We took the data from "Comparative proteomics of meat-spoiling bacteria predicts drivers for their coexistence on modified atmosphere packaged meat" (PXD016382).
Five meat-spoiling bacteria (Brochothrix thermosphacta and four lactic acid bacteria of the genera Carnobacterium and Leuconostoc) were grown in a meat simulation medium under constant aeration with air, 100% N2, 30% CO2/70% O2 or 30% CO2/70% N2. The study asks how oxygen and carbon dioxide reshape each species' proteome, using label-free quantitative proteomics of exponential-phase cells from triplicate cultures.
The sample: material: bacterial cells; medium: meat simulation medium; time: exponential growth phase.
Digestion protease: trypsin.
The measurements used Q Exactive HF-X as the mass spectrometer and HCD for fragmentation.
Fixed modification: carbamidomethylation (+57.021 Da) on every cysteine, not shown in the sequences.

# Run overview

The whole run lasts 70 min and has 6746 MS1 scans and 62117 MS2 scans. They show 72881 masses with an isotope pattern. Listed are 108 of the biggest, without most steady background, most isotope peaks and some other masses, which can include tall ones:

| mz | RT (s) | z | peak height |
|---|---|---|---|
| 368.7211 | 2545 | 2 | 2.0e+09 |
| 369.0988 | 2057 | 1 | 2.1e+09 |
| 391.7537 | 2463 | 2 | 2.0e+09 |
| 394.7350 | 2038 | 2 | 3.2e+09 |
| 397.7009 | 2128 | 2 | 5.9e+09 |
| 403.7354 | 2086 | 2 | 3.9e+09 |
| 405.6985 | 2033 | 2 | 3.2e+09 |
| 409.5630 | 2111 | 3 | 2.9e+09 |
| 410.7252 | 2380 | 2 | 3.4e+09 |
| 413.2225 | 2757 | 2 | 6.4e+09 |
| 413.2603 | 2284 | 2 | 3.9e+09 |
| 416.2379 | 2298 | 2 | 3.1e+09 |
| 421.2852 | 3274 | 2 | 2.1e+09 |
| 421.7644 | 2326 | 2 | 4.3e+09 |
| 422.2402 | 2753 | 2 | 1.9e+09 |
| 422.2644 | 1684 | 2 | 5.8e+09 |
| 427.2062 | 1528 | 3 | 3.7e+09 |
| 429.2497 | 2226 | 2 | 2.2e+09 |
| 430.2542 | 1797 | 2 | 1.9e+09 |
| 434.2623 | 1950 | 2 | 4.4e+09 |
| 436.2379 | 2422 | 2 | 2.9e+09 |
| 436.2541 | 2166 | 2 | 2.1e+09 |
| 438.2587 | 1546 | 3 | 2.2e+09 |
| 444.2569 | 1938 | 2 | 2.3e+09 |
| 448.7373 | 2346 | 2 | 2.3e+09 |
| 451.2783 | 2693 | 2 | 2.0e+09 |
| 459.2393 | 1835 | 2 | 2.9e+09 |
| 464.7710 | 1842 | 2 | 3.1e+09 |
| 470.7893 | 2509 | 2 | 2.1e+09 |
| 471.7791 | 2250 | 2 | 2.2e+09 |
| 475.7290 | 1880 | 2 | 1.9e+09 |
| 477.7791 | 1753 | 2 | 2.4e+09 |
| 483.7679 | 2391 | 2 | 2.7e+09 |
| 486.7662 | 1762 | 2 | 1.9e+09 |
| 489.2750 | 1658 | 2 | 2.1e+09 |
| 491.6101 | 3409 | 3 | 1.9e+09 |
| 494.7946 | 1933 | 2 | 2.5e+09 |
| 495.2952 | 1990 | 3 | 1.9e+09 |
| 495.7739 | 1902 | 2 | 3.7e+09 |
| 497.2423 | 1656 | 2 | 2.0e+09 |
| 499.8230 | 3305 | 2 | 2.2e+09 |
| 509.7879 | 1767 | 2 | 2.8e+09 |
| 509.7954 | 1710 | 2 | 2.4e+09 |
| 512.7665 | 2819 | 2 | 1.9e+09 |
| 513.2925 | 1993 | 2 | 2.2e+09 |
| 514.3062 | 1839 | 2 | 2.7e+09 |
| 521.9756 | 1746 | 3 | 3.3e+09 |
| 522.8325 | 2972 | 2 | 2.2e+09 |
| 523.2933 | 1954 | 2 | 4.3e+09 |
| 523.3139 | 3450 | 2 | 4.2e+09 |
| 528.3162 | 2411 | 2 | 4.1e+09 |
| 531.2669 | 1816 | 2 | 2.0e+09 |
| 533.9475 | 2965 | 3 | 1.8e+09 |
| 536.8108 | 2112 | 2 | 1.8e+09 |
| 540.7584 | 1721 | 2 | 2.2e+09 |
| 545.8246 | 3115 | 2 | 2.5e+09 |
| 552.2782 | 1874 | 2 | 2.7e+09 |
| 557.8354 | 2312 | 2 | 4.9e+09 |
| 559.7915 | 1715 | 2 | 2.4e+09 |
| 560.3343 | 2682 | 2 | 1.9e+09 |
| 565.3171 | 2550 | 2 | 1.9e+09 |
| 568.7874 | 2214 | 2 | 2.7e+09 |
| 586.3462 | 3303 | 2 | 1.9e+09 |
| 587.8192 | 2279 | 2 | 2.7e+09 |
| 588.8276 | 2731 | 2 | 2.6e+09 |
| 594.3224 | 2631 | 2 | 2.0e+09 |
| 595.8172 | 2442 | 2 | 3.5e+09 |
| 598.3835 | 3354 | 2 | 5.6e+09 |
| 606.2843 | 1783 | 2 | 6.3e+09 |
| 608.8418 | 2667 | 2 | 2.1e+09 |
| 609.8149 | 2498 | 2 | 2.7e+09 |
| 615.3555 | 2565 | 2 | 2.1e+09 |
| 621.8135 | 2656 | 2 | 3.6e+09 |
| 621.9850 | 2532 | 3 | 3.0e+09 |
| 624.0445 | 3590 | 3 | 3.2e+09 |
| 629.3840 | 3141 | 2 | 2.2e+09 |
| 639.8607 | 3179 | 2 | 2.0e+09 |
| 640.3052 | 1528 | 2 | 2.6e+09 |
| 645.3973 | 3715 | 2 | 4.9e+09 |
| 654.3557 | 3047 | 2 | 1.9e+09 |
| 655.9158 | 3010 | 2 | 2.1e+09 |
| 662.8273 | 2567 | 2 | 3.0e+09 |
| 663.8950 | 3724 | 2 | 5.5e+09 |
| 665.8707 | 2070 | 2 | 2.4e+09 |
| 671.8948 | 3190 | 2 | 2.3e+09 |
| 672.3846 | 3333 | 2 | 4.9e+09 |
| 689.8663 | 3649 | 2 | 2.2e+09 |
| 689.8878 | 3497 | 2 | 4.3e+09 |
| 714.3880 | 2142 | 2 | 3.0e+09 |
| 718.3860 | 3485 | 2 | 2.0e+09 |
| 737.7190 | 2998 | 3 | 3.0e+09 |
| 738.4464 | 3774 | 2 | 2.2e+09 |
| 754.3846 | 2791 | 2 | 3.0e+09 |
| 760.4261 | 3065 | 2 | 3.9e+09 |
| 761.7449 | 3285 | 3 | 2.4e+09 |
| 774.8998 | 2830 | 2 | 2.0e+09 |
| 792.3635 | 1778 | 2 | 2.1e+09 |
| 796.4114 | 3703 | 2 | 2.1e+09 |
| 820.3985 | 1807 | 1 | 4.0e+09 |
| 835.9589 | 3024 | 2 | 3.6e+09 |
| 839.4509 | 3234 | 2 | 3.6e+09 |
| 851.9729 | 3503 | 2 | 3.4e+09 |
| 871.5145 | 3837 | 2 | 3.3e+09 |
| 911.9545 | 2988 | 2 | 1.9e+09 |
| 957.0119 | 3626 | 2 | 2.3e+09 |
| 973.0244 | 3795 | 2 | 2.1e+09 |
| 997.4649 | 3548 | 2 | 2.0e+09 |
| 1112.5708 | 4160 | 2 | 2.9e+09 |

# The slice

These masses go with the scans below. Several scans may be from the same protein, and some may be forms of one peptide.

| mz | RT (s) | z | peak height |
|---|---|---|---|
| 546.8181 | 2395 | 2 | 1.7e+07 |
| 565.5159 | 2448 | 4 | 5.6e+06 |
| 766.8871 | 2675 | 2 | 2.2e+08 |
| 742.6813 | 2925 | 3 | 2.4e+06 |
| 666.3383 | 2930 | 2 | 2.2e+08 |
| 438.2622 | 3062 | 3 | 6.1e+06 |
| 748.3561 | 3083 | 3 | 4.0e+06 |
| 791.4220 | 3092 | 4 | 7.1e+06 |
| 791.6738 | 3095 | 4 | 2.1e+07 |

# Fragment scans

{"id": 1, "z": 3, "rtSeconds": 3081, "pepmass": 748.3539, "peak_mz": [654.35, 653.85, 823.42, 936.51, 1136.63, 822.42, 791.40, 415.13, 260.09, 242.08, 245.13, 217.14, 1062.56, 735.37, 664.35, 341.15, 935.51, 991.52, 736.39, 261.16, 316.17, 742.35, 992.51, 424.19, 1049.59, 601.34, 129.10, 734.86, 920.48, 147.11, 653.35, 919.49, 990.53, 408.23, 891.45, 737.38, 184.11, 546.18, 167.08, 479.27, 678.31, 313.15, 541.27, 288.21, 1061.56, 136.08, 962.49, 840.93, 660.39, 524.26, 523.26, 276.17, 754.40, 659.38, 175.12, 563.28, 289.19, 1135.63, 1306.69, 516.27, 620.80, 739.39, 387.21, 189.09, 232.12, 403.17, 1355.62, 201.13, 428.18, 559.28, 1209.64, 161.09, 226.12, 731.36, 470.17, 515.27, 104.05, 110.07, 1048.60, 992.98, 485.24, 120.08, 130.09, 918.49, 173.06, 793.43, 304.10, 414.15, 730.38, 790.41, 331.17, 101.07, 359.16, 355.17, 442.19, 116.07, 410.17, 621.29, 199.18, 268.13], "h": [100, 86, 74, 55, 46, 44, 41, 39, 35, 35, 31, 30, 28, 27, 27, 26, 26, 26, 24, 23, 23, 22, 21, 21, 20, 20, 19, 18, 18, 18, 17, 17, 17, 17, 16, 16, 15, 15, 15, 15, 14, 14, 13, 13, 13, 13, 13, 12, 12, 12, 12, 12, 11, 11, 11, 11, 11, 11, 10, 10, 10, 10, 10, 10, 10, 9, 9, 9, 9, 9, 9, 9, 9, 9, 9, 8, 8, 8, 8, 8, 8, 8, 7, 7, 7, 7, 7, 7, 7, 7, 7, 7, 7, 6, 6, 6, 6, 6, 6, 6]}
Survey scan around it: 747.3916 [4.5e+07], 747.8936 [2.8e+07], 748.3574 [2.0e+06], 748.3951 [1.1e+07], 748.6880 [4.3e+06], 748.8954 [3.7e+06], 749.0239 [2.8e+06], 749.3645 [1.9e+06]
Candidate peptides:
1. QMGDMVIIDDYAHH(+15.99)PSEIR [85%]
2. anything else [15%]
Protein: UDP-N-acetylmuramate--L-alanine ligase (murC, A0AAW8RB66)
Identified fragments: 101.07 [a1], 104.05 [imm. M], 110.07 [imm. H], 136.08 [imm. Y], 175.12 [y1], 232.12 [a2], 288.21 [y2], 414.15 [b4-18], 415.13 [b4-17], 546.18 [b5-17], 563.28 [y9^2], 601.34 [y5], 620.80 [y10^2], 678.31 [y11^2], 734.86 [y12^2], 736.39 [y6-18], 742.35 [precursor-18^3], 754.40 [y6], 791.40 [y13^2], 840.93 [y14^2], 891.45 [y7], 962.49 [y8], 1355.62 [y11]

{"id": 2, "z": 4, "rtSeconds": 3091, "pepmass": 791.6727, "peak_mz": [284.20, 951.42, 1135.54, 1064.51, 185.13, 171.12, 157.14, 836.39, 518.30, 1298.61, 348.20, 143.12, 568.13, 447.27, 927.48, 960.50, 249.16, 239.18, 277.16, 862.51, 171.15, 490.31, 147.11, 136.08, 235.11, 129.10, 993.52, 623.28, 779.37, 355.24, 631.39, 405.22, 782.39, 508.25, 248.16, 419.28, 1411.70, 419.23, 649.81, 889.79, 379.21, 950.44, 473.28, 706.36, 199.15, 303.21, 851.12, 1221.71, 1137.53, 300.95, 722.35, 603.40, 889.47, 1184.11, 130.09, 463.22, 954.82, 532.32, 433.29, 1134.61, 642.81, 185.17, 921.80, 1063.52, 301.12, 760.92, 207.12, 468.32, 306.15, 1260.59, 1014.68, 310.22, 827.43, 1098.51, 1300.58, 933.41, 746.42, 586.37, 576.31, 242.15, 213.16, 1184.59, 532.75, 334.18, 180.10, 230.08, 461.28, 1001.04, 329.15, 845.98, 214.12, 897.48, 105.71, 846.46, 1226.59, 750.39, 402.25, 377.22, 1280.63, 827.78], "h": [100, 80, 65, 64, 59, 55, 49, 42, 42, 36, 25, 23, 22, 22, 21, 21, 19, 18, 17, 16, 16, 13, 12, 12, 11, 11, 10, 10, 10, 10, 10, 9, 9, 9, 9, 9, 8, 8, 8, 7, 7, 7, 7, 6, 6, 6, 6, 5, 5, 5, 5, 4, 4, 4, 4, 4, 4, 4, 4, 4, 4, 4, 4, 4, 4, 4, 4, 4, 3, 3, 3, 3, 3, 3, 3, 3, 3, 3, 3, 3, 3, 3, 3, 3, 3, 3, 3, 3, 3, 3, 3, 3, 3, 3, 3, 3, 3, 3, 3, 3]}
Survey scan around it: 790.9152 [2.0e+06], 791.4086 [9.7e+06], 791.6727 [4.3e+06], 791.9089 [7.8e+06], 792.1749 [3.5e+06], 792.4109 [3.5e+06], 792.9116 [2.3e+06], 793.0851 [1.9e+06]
Candidate peptides:
1. ALVVNDALDNHFYAVNNASSGKPSYLVGVK with an M+1 precursor [85%]
2. anything else [15%]
Protein: Integron-associated effector binding protein domain-containing protein (CKN69_01410, A0A2R7ZYL3)
Identified fragments: 129.10 [y1-18], 130.09 [y1-17], 136.08 [imm. Y], 147.11 [y1], 157.14 [a2], 185.13 [b2], 284.20 [b3], 301.12 [int(NDA)], 303.21 [y3], 329.15 [int(VND)], 334.18 [int(YAV)], 760.92 [y15^2], 827.43 [y23^3], 845.98 [y17^2], 851.12 [y24^3], 862.51 [y8], 889.47 [y25^3], 927.48 [y26^3], 960.50 [y27^3], 993.52 [y28^3], 1001.04 [y19^2], 1184.11 [y22^2], 1221.71 [y12]

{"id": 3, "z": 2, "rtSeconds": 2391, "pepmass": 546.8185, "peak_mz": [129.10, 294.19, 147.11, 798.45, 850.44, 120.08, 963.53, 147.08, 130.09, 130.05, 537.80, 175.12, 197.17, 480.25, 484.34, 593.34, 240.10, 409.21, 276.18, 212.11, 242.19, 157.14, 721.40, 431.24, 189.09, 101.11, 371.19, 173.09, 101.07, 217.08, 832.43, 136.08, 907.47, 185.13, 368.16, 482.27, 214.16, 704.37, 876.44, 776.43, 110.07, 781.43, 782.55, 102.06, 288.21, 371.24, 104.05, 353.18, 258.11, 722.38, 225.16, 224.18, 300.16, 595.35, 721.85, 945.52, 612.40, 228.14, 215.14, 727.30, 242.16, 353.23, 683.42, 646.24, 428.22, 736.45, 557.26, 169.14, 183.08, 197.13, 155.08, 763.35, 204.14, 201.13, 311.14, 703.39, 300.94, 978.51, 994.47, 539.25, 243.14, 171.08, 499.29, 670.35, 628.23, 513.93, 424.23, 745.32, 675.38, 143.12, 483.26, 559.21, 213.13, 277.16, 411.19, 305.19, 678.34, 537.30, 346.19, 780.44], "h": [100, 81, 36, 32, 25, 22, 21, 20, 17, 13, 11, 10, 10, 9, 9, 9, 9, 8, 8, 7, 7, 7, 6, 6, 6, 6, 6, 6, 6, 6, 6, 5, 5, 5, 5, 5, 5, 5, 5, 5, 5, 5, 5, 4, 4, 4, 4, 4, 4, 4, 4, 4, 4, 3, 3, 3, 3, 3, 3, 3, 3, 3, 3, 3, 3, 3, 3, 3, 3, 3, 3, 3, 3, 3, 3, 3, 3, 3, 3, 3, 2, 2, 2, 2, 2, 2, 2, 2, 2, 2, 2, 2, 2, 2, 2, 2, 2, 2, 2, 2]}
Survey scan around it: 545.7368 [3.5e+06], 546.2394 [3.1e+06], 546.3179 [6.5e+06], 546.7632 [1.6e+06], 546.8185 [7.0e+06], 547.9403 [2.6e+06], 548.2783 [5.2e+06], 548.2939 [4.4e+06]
Candidate peptides:
1. KLEQLADFK with an M+1 precursor [99%]
Protein: Integron-associated effector binding protein domain-containing protein (CKN69_01410, A0A2R7ZYL3)
Identified fragments: 101.07 [imm. Q], 101.11 [a1], 102.06 [imm. E], 120.08 [imm. F], 129.10 [y1-18], 130.09 [y1-17], 147.11 [y1], 157.14 [int(LA-28)], 185.13 [int(LA)], 214.16 [int(QL-28)], 215.14 [int(LE-28)], 224.18 [b2-18], 225.16 [b2-17], 240.10 [int(EQ-18)], 242.16 [int(QL)], 242.19 [b2], 243.14 [int(LE)], 258.11 [int(EQ)], 276.18 [y2-18], 277.16 [y2-17], 294.19 [y2], 300.16 [int(LAD)], 371.24 [b3], 409.21 [y3], 480.25 [y4], 482.27 [y8^2], 499.29 [b4], 537.80 [precursor-17^2], 593.34 [y5], 595.35 [b5-17], 683.42 [b6], 703.39 [y6-18], 704.37 [y6-17], 721.40 [y6], 780.44 [b7-18], 798.45 [b7], 832.43 [y7-18], 850.44 [y7], 945.52 [b8], 963.53 [y8]

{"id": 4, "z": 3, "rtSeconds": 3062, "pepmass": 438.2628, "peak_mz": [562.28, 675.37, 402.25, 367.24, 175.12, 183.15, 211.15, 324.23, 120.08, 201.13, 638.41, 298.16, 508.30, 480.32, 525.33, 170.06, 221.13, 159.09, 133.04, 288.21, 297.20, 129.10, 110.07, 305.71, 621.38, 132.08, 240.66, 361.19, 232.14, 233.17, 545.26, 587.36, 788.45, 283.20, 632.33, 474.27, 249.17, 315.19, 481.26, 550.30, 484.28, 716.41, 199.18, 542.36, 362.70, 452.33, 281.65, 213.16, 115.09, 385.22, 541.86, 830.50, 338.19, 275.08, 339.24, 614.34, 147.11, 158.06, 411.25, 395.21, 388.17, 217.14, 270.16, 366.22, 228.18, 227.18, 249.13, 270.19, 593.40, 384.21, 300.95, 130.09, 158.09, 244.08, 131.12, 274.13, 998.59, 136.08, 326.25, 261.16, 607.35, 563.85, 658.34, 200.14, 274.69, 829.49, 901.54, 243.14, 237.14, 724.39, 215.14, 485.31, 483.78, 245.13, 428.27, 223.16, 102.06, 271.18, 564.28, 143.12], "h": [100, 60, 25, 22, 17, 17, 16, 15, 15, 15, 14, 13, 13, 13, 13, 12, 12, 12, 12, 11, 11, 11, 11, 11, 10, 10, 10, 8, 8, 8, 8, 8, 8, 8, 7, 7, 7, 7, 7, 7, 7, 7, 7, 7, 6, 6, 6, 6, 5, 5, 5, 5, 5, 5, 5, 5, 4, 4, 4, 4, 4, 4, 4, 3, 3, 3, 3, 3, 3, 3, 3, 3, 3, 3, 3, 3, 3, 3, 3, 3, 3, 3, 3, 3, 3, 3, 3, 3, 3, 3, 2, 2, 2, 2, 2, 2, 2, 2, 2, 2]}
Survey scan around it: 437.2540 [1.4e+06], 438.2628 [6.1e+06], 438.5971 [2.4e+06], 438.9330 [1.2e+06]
Candidate peptides:
1. WKPIILCNLR [99%]
Protein: Transcriptional regulator (CKN69_07880, A0A2R7ZZI6)
Identified fragments: 133.04 [imm. C(cam)], 158.09 [b2^2], 159.09 [imm. W], 175.12 [y1], 183.15 [int(PI-28)], 199.18 [int(II-28)], 211.15 [int(PI)], 227.18 [int(II)], 271.18 [y2-17], 274.13 [int(LC)], 275.08 [int(CN)], 281.65 [y4^2], 288.21 [y2], 298.16 [b2-17], 315.19 [b2], 324.23 [int(PII)], 338.19 [y5^2], 339.24 [int(KPI)], 385.22 [y3-17], 388.17 [int(LCN)], 395.21 [b3-17], 402.25 [y3], 452.33 [int(KPII)], 508.30 [b4-17], 525.33 [b4], 545.26 [y4-17], 562.28 [y4], 563.85 [y9^2], 621.38 [b5-17], 638.41 [b5], 658.34 [y5-17], 675.37 [y5], 788.45 [y6], 901.54 [y7], 998.59 [y8]
Apparently also in the isolation window: PFVHIELIEGR (3+, m/z 437.25): 232.14 [y2], 245.13 [b2], 361.19 [y3], 474.27 [y4], 481.26 [b4], 587.36 [y5], 716.41 [y6], 829.49 [y7]

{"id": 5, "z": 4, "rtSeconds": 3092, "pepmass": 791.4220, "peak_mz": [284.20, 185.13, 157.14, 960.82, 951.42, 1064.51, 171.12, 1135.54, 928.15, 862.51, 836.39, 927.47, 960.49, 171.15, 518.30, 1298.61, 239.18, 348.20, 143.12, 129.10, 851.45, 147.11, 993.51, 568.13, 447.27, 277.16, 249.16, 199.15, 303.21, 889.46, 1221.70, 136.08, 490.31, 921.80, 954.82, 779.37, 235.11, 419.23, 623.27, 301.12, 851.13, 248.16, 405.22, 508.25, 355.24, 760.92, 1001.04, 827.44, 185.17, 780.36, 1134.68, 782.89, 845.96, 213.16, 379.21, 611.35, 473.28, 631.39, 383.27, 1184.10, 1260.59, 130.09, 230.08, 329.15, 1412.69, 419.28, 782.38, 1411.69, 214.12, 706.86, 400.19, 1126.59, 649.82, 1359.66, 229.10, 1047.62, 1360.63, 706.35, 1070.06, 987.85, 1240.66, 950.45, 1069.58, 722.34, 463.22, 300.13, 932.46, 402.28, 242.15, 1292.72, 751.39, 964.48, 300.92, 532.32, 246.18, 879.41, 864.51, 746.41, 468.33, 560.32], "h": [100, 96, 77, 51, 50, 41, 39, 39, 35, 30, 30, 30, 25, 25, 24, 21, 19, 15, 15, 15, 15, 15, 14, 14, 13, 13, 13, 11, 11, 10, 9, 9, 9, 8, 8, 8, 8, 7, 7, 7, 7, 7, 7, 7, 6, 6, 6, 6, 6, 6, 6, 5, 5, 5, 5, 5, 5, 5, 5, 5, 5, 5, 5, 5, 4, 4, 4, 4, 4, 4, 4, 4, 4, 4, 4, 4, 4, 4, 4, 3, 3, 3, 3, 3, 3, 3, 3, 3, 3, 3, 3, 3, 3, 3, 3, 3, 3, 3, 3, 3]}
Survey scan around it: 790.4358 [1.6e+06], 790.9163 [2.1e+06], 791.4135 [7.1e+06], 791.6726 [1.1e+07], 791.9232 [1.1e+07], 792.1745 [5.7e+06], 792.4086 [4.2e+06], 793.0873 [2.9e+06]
Candidate peptides:
1. ALVVNDALDNHFYAVNNASSGKPSYLVGVK [99%]
Protein: Integron-associated effector binding protein domain-containing protein (CKN69_01410, A0A2R7ZYL3)
Identified fragments: 129.10 [y1-18], 130.09 [y1-17], 136.08 [imm. Y], 147.11 [y1], 157.14 [a2], 185.13 [b2], 246.18 [y2], 284.20 [b3], 300.13 [int(NNA)], 301.12 [int(NDA)], 303.21 [y3], 329.15 [int(VND)], 383.27 [b4], 400.19 [int(VNDA)], 402.28 [y4], 560.32 [int(PSYLV)], 611.35 [y12^2], 751.39 [y21^3], 760.92 [y15^2], 827.44 [y23^3], 845.96 [y17^2], 851.13 [y24^3], 862.51 [y8], 889.46 [y25^3], 927.47 [y26^3], 960.49 [y27^3], 960.82 [y27^3 13C], 993.51 [y28^3], 1001.04 [y19^2], 1047.62 [y10], 1069.58 [y20^2], 1126.59 [y21^2], 1184.10 [y22^2], 1221.70 [y12], 1240.66 [y23^2], 1292.72 [y13]

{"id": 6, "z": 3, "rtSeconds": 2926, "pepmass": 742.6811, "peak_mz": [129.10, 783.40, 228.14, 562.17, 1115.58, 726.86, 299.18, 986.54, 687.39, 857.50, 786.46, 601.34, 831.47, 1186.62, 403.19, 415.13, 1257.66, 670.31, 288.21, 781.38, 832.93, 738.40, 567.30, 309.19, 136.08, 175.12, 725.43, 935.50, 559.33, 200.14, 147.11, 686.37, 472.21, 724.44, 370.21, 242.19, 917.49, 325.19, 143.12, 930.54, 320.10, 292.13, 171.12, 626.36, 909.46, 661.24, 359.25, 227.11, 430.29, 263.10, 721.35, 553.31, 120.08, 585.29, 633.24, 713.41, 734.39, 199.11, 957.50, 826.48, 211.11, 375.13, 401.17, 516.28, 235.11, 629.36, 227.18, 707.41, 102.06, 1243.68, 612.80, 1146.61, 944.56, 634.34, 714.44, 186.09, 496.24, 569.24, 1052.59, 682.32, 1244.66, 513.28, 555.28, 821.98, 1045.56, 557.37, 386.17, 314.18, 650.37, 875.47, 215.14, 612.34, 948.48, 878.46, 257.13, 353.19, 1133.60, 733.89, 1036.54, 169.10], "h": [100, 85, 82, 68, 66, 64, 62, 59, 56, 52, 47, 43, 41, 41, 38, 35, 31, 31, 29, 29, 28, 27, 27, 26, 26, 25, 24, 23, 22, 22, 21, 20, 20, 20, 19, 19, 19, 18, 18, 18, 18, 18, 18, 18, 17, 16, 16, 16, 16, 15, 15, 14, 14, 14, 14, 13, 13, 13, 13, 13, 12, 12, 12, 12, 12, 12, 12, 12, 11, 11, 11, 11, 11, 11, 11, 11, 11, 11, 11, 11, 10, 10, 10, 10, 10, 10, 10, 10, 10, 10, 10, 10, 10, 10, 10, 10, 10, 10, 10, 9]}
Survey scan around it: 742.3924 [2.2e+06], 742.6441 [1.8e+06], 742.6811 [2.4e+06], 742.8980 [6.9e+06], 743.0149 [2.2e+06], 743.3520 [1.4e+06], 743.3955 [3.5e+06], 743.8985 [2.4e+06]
Against scan 1, the neutral mass is about 17.02 Da lighter. The peaks in common include scan 1's y1, y2 and y5.
Candidate peptides:
1. (-17.03)-QMGDM(+15.99)VIIDDYAHHPSEIR [95%]
Protein: UDP-N-acetylmuramate--L-alanine ligase (murC, A0AAW8RB66)
Identified fragments: 102.06 [imm. E], 136.08 [imm. Y], 175.12 [y1], 288.21 [y2], 320.10 [int(GDM(+15.99))], 415.13 [b4], 555.28 [y9^2], 562.17 [b5], 601.34 [y5], 612.80 [y10^2], 661.24 [b6], 670.31 [y11^2], 721.35 [precursor-64^3], 726.86 [y12^2], 738.40 [y6], 783.40 [y13^2], 832.93 [y14^2]
Apparently also in the isolation window: LNAAEEAVQEAAIR (2+, m/z 742.90): 228.14 [b2], 299.18 [b3], 359.25 [y3], 370.21 [b4], 559.33 [y5], 687.39 [y6], 786.46 [y7], 857.50 [y8], 986.54 [y9], 1115.58 [y10], 1186.62 [y11], 1257.66 [y12]

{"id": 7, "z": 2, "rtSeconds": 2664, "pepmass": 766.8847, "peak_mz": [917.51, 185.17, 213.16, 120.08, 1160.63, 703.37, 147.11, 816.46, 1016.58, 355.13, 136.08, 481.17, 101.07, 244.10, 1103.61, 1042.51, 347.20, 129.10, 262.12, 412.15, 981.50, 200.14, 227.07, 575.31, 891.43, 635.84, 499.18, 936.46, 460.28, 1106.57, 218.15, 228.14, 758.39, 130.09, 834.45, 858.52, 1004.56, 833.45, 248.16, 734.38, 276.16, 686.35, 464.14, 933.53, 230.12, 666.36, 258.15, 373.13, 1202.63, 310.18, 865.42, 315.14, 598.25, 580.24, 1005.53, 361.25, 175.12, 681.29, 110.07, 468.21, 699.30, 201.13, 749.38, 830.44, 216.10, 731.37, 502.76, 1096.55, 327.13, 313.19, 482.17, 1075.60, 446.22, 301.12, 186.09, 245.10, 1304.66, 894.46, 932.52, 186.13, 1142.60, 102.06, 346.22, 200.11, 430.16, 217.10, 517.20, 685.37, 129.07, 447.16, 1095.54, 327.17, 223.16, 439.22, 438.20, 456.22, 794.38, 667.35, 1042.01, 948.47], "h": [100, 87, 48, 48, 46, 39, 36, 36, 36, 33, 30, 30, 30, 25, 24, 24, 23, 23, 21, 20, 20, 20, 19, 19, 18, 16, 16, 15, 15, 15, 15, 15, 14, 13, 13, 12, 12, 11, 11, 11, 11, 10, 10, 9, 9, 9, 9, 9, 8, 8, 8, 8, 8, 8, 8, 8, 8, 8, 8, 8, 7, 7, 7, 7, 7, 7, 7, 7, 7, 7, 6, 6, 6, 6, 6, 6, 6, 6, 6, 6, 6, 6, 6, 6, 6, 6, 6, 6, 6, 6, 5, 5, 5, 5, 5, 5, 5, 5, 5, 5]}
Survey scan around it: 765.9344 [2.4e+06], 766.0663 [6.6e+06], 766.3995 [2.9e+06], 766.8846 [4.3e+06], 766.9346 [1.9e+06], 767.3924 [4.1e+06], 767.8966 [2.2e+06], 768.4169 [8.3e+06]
Candidate peptides:
1. EDQGSVTIQDLAEK [99%]
Protein: UDP-N-acetylmuramate--L-alanine ligase (murC, A0AAW8RB66)
Identified fragments: 101.07 [imm. Q], 102.06 [a1], 129.10 [y1-18], 130.09 [y1-17], 147.11 [y1], 227.07 [b2-18], 258.15 [y2-18], 276.16 [y2], 301.12 [int(DQG)], 347.20 [y3], 355.13 [b3-18], 412.15 [b4-18], 430.16 [b4], 460.28 [y4], 499.18 [b5-18], 517.20 [b5], 575.31 [y5], 635.84 [y12-18^2], 685.37 [y6-18], 686.35 [y6-17], 699.30 [b7-18], 703.37 [y6], 816.46 [y7], 917.51 [y8], 1016.58 [y9], 1103.61 [y10], 1160.63 [y11]
Apparently also in the isolation window: QADIGIAMGSGTDVAK (2+, m/z 767.39): 218.15 [y2], 315.14 [b3], 734.38 [y8], 865.42 [y9], 936.46 [y10], 1106.57 [y12]

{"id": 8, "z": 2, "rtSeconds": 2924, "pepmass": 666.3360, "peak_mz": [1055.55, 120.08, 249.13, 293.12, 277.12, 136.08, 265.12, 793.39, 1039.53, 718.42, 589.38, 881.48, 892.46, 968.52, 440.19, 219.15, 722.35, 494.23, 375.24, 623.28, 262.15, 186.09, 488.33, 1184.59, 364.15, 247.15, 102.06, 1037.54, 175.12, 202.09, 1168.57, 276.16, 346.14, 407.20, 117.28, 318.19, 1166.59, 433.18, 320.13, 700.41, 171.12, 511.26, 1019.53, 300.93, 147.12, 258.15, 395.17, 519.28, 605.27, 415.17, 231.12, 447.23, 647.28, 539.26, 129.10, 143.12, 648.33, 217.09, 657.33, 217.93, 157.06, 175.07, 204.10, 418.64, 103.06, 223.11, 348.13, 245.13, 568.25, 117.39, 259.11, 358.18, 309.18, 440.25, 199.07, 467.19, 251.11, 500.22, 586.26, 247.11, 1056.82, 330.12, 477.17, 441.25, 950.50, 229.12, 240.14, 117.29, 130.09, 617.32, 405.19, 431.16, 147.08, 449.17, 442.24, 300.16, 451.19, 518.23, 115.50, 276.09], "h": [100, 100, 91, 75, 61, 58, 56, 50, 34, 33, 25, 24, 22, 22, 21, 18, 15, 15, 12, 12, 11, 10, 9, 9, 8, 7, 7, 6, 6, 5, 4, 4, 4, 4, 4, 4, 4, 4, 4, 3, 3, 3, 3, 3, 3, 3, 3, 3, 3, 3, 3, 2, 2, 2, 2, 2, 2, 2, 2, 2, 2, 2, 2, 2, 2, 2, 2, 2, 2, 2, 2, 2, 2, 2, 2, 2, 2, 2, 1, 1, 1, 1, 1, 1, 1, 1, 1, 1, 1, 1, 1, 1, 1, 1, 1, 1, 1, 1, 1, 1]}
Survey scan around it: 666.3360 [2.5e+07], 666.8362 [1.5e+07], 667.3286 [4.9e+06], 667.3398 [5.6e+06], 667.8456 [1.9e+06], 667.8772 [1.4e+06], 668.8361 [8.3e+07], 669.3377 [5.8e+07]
Candidate peptides:
1. FESSYETLLSR [99%]
Protein: UDP-N-acetylmuramate--L-alanine ligase (murC, A0AAW8RB66)
Identified fragments: 102.06 [imm. E], 120.08 [imm. F], 136.08 [imm. Y], 147.08 [int(SS-28)], 157.06 [int(SS-18)], 175.07 [int(SS)], 175.12 [y1], 199.07 [int(ES-18)], 217.09 [int(ES)], 223.11 [int(SY-28)], 245.13 [y2-17], 249.13 [a2], 251.11 [int(SY)], 259.11 [b2-18], 262.15 [y2], 277.12 [b2], 346.14 [b3-18], 364.15 [b3], 375.24 [y3], 433.18 [b4-18], 441.25 [y7^2], 451.19 [b4], 488.33 [y4], 519.28 [y9-18^2], 589.38 [y5], 657.33 [precursor-18^2], 700.41 [y6-18], 718.42 [y6], 881.48 [y7], 950.50 [y8-18], 968.52 [y8], 1037.54 [y9-18], 1055.55 [y9], 1166.59 [y10-18], 1184.59 [y10]
Apparently also in the isolation window: YEFVAVESMEK (2+, m/z 666.32): 147.12 [y1], 276.16 [y2], 293.12 [b2], 407.20 [y3], 440.19 [b3], 494.23 [y4], 539.26 [b4], 623.28 [y5], 722.35 [y6], 793.39 [y7], 892.46 [y8], 1039.53 [y9], 1168.57 [y10]

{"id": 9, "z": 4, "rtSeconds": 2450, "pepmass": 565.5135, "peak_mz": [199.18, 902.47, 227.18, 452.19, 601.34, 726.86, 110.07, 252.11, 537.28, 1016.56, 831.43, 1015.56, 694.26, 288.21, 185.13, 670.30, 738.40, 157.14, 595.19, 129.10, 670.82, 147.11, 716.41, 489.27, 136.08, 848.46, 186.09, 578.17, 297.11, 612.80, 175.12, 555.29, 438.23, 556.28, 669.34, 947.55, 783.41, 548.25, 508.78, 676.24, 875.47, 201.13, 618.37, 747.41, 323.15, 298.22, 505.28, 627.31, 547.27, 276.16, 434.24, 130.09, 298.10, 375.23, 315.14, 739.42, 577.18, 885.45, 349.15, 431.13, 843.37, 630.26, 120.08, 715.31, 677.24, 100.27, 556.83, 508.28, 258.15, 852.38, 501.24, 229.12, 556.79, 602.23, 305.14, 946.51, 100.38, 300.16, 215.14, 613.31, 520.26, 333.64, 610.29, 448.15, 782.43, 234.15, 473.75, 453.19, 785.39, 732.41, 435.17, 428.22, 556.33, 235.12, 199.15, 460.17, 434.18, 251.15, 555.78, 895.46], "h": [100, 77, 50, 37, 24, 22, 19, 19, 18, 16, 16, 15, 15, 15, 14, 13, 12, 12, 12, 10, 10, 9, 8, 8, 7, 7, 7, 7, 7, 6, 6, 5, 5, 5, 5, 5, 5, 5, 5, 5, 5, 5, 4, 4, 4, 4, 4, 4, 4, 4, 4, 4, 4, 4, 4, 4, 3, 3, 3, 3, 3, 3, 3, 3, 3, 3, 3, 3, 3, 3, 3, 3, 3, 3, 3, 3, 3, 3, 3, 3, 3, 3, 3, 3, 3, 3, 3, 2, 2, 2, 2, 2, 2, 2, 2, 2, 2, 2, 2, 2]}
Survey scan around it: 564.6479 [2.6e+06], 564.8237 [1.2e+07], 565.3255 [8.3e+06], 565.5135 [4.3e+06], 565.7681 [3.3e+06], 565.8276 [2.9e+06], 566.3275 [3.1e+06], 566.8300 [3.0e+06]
Relative to scan 1, the neutral mass is about 15.99 Da heavier. The peaks in common include that scan's y1, y2 and y5.
Candidate peptides:
1. QM(+15.99)GDM(+15.99)VIIDDYAHHPSEIR [90%]
Protein: UDP-N-acetylmuramate--L-alanine ligase (murC, A0AAW8RB66)
Identified fragments: 110.07 [imm. H], 136.08 [imm. Y], 175.12 [y1], 288.21 [y2], 431.13 [b4-17], 438.23 [y7^2], 448.15 [b4], 473.75 [y8^2], 555.29 [y9^2], 577.18 [b5-18], 578.17 [b5-17], 595.19 [b5], 601.34 [y5], 612.80 [y10^2], 630.26 [b6-64], 677.24 [b6-17], 694.26 [b6], 726.86 [y12^2], 738.40 [y6], 783.41 [y13^2], 875.47 [y7]
Apparently also in the isolation window: AIVTEIAGTTR (2+, m/z 566.33): 185.13 [b2], 434.24 [y4], 505.28 [y5], 618.37 [y6], 747.41 [y7], 848.46 [y8]

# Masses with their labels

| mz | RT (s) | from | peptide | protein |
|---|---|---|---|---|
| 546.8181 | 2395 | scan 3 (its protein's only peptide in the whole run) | KLEQLADFK with an M+1 precursor | Integron-associated effector binding protein domain-containing protein (A0A2R7ZYL3) (rests on one peptide) |
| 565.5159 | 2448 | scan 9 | QM(+15.99)GDM(+15.99)VIIDDYAHHPSEIR | murC |
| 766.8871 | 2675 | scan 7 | EDQGSVTIQDLAEK | murC |
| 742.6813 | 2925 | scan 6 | (-17.03)-QMGDM(+15.99)VIIDDYAHHPSEIR | murC |
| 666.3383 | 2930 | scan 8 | FESSYETLLSR | murC |
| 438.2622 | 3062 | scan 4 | WKPIILCNLR | Transcriptional regulator (A0A2R7ZZI6) |
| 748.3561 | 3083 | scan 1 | QMGDMVIIDDYAHH(+15.99)PSEIR | murC |
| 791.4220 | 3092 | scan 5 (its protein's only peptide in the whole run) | ALVVNDALDNHFYAVNNASSGKPSYLVGVK | Integron-associated effector binding protein domain-containing protein (A0A2R7ZYL3) (rests on one peptide) |
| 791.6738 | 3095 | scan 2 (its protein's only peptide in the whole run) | ALVVNDALDNHFYAVNNASSGKPSYLVGVK with an M+1 precursor | Integron-associated effector binding protein domain-containing protein (A0A2R7ZYL3) (rests on one peptide) |

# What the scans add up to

- Scans 1, 6, 7, 8 and 9: 3 peptides of UDP-N-acetylmuramate--L-alanine ligase (murC, A0AAW8RB66). These scans cover residues 306-324, 379-392 and 427-437 of its 443 residues.
- Scans 2, 3 and 5: 2 peptides of Integron-associated effector binding protein domain-containing protein (CKN69_01410, A0A2R7ZYL3). These scans cover residues 36-44 and 48-77 of its 161 residues.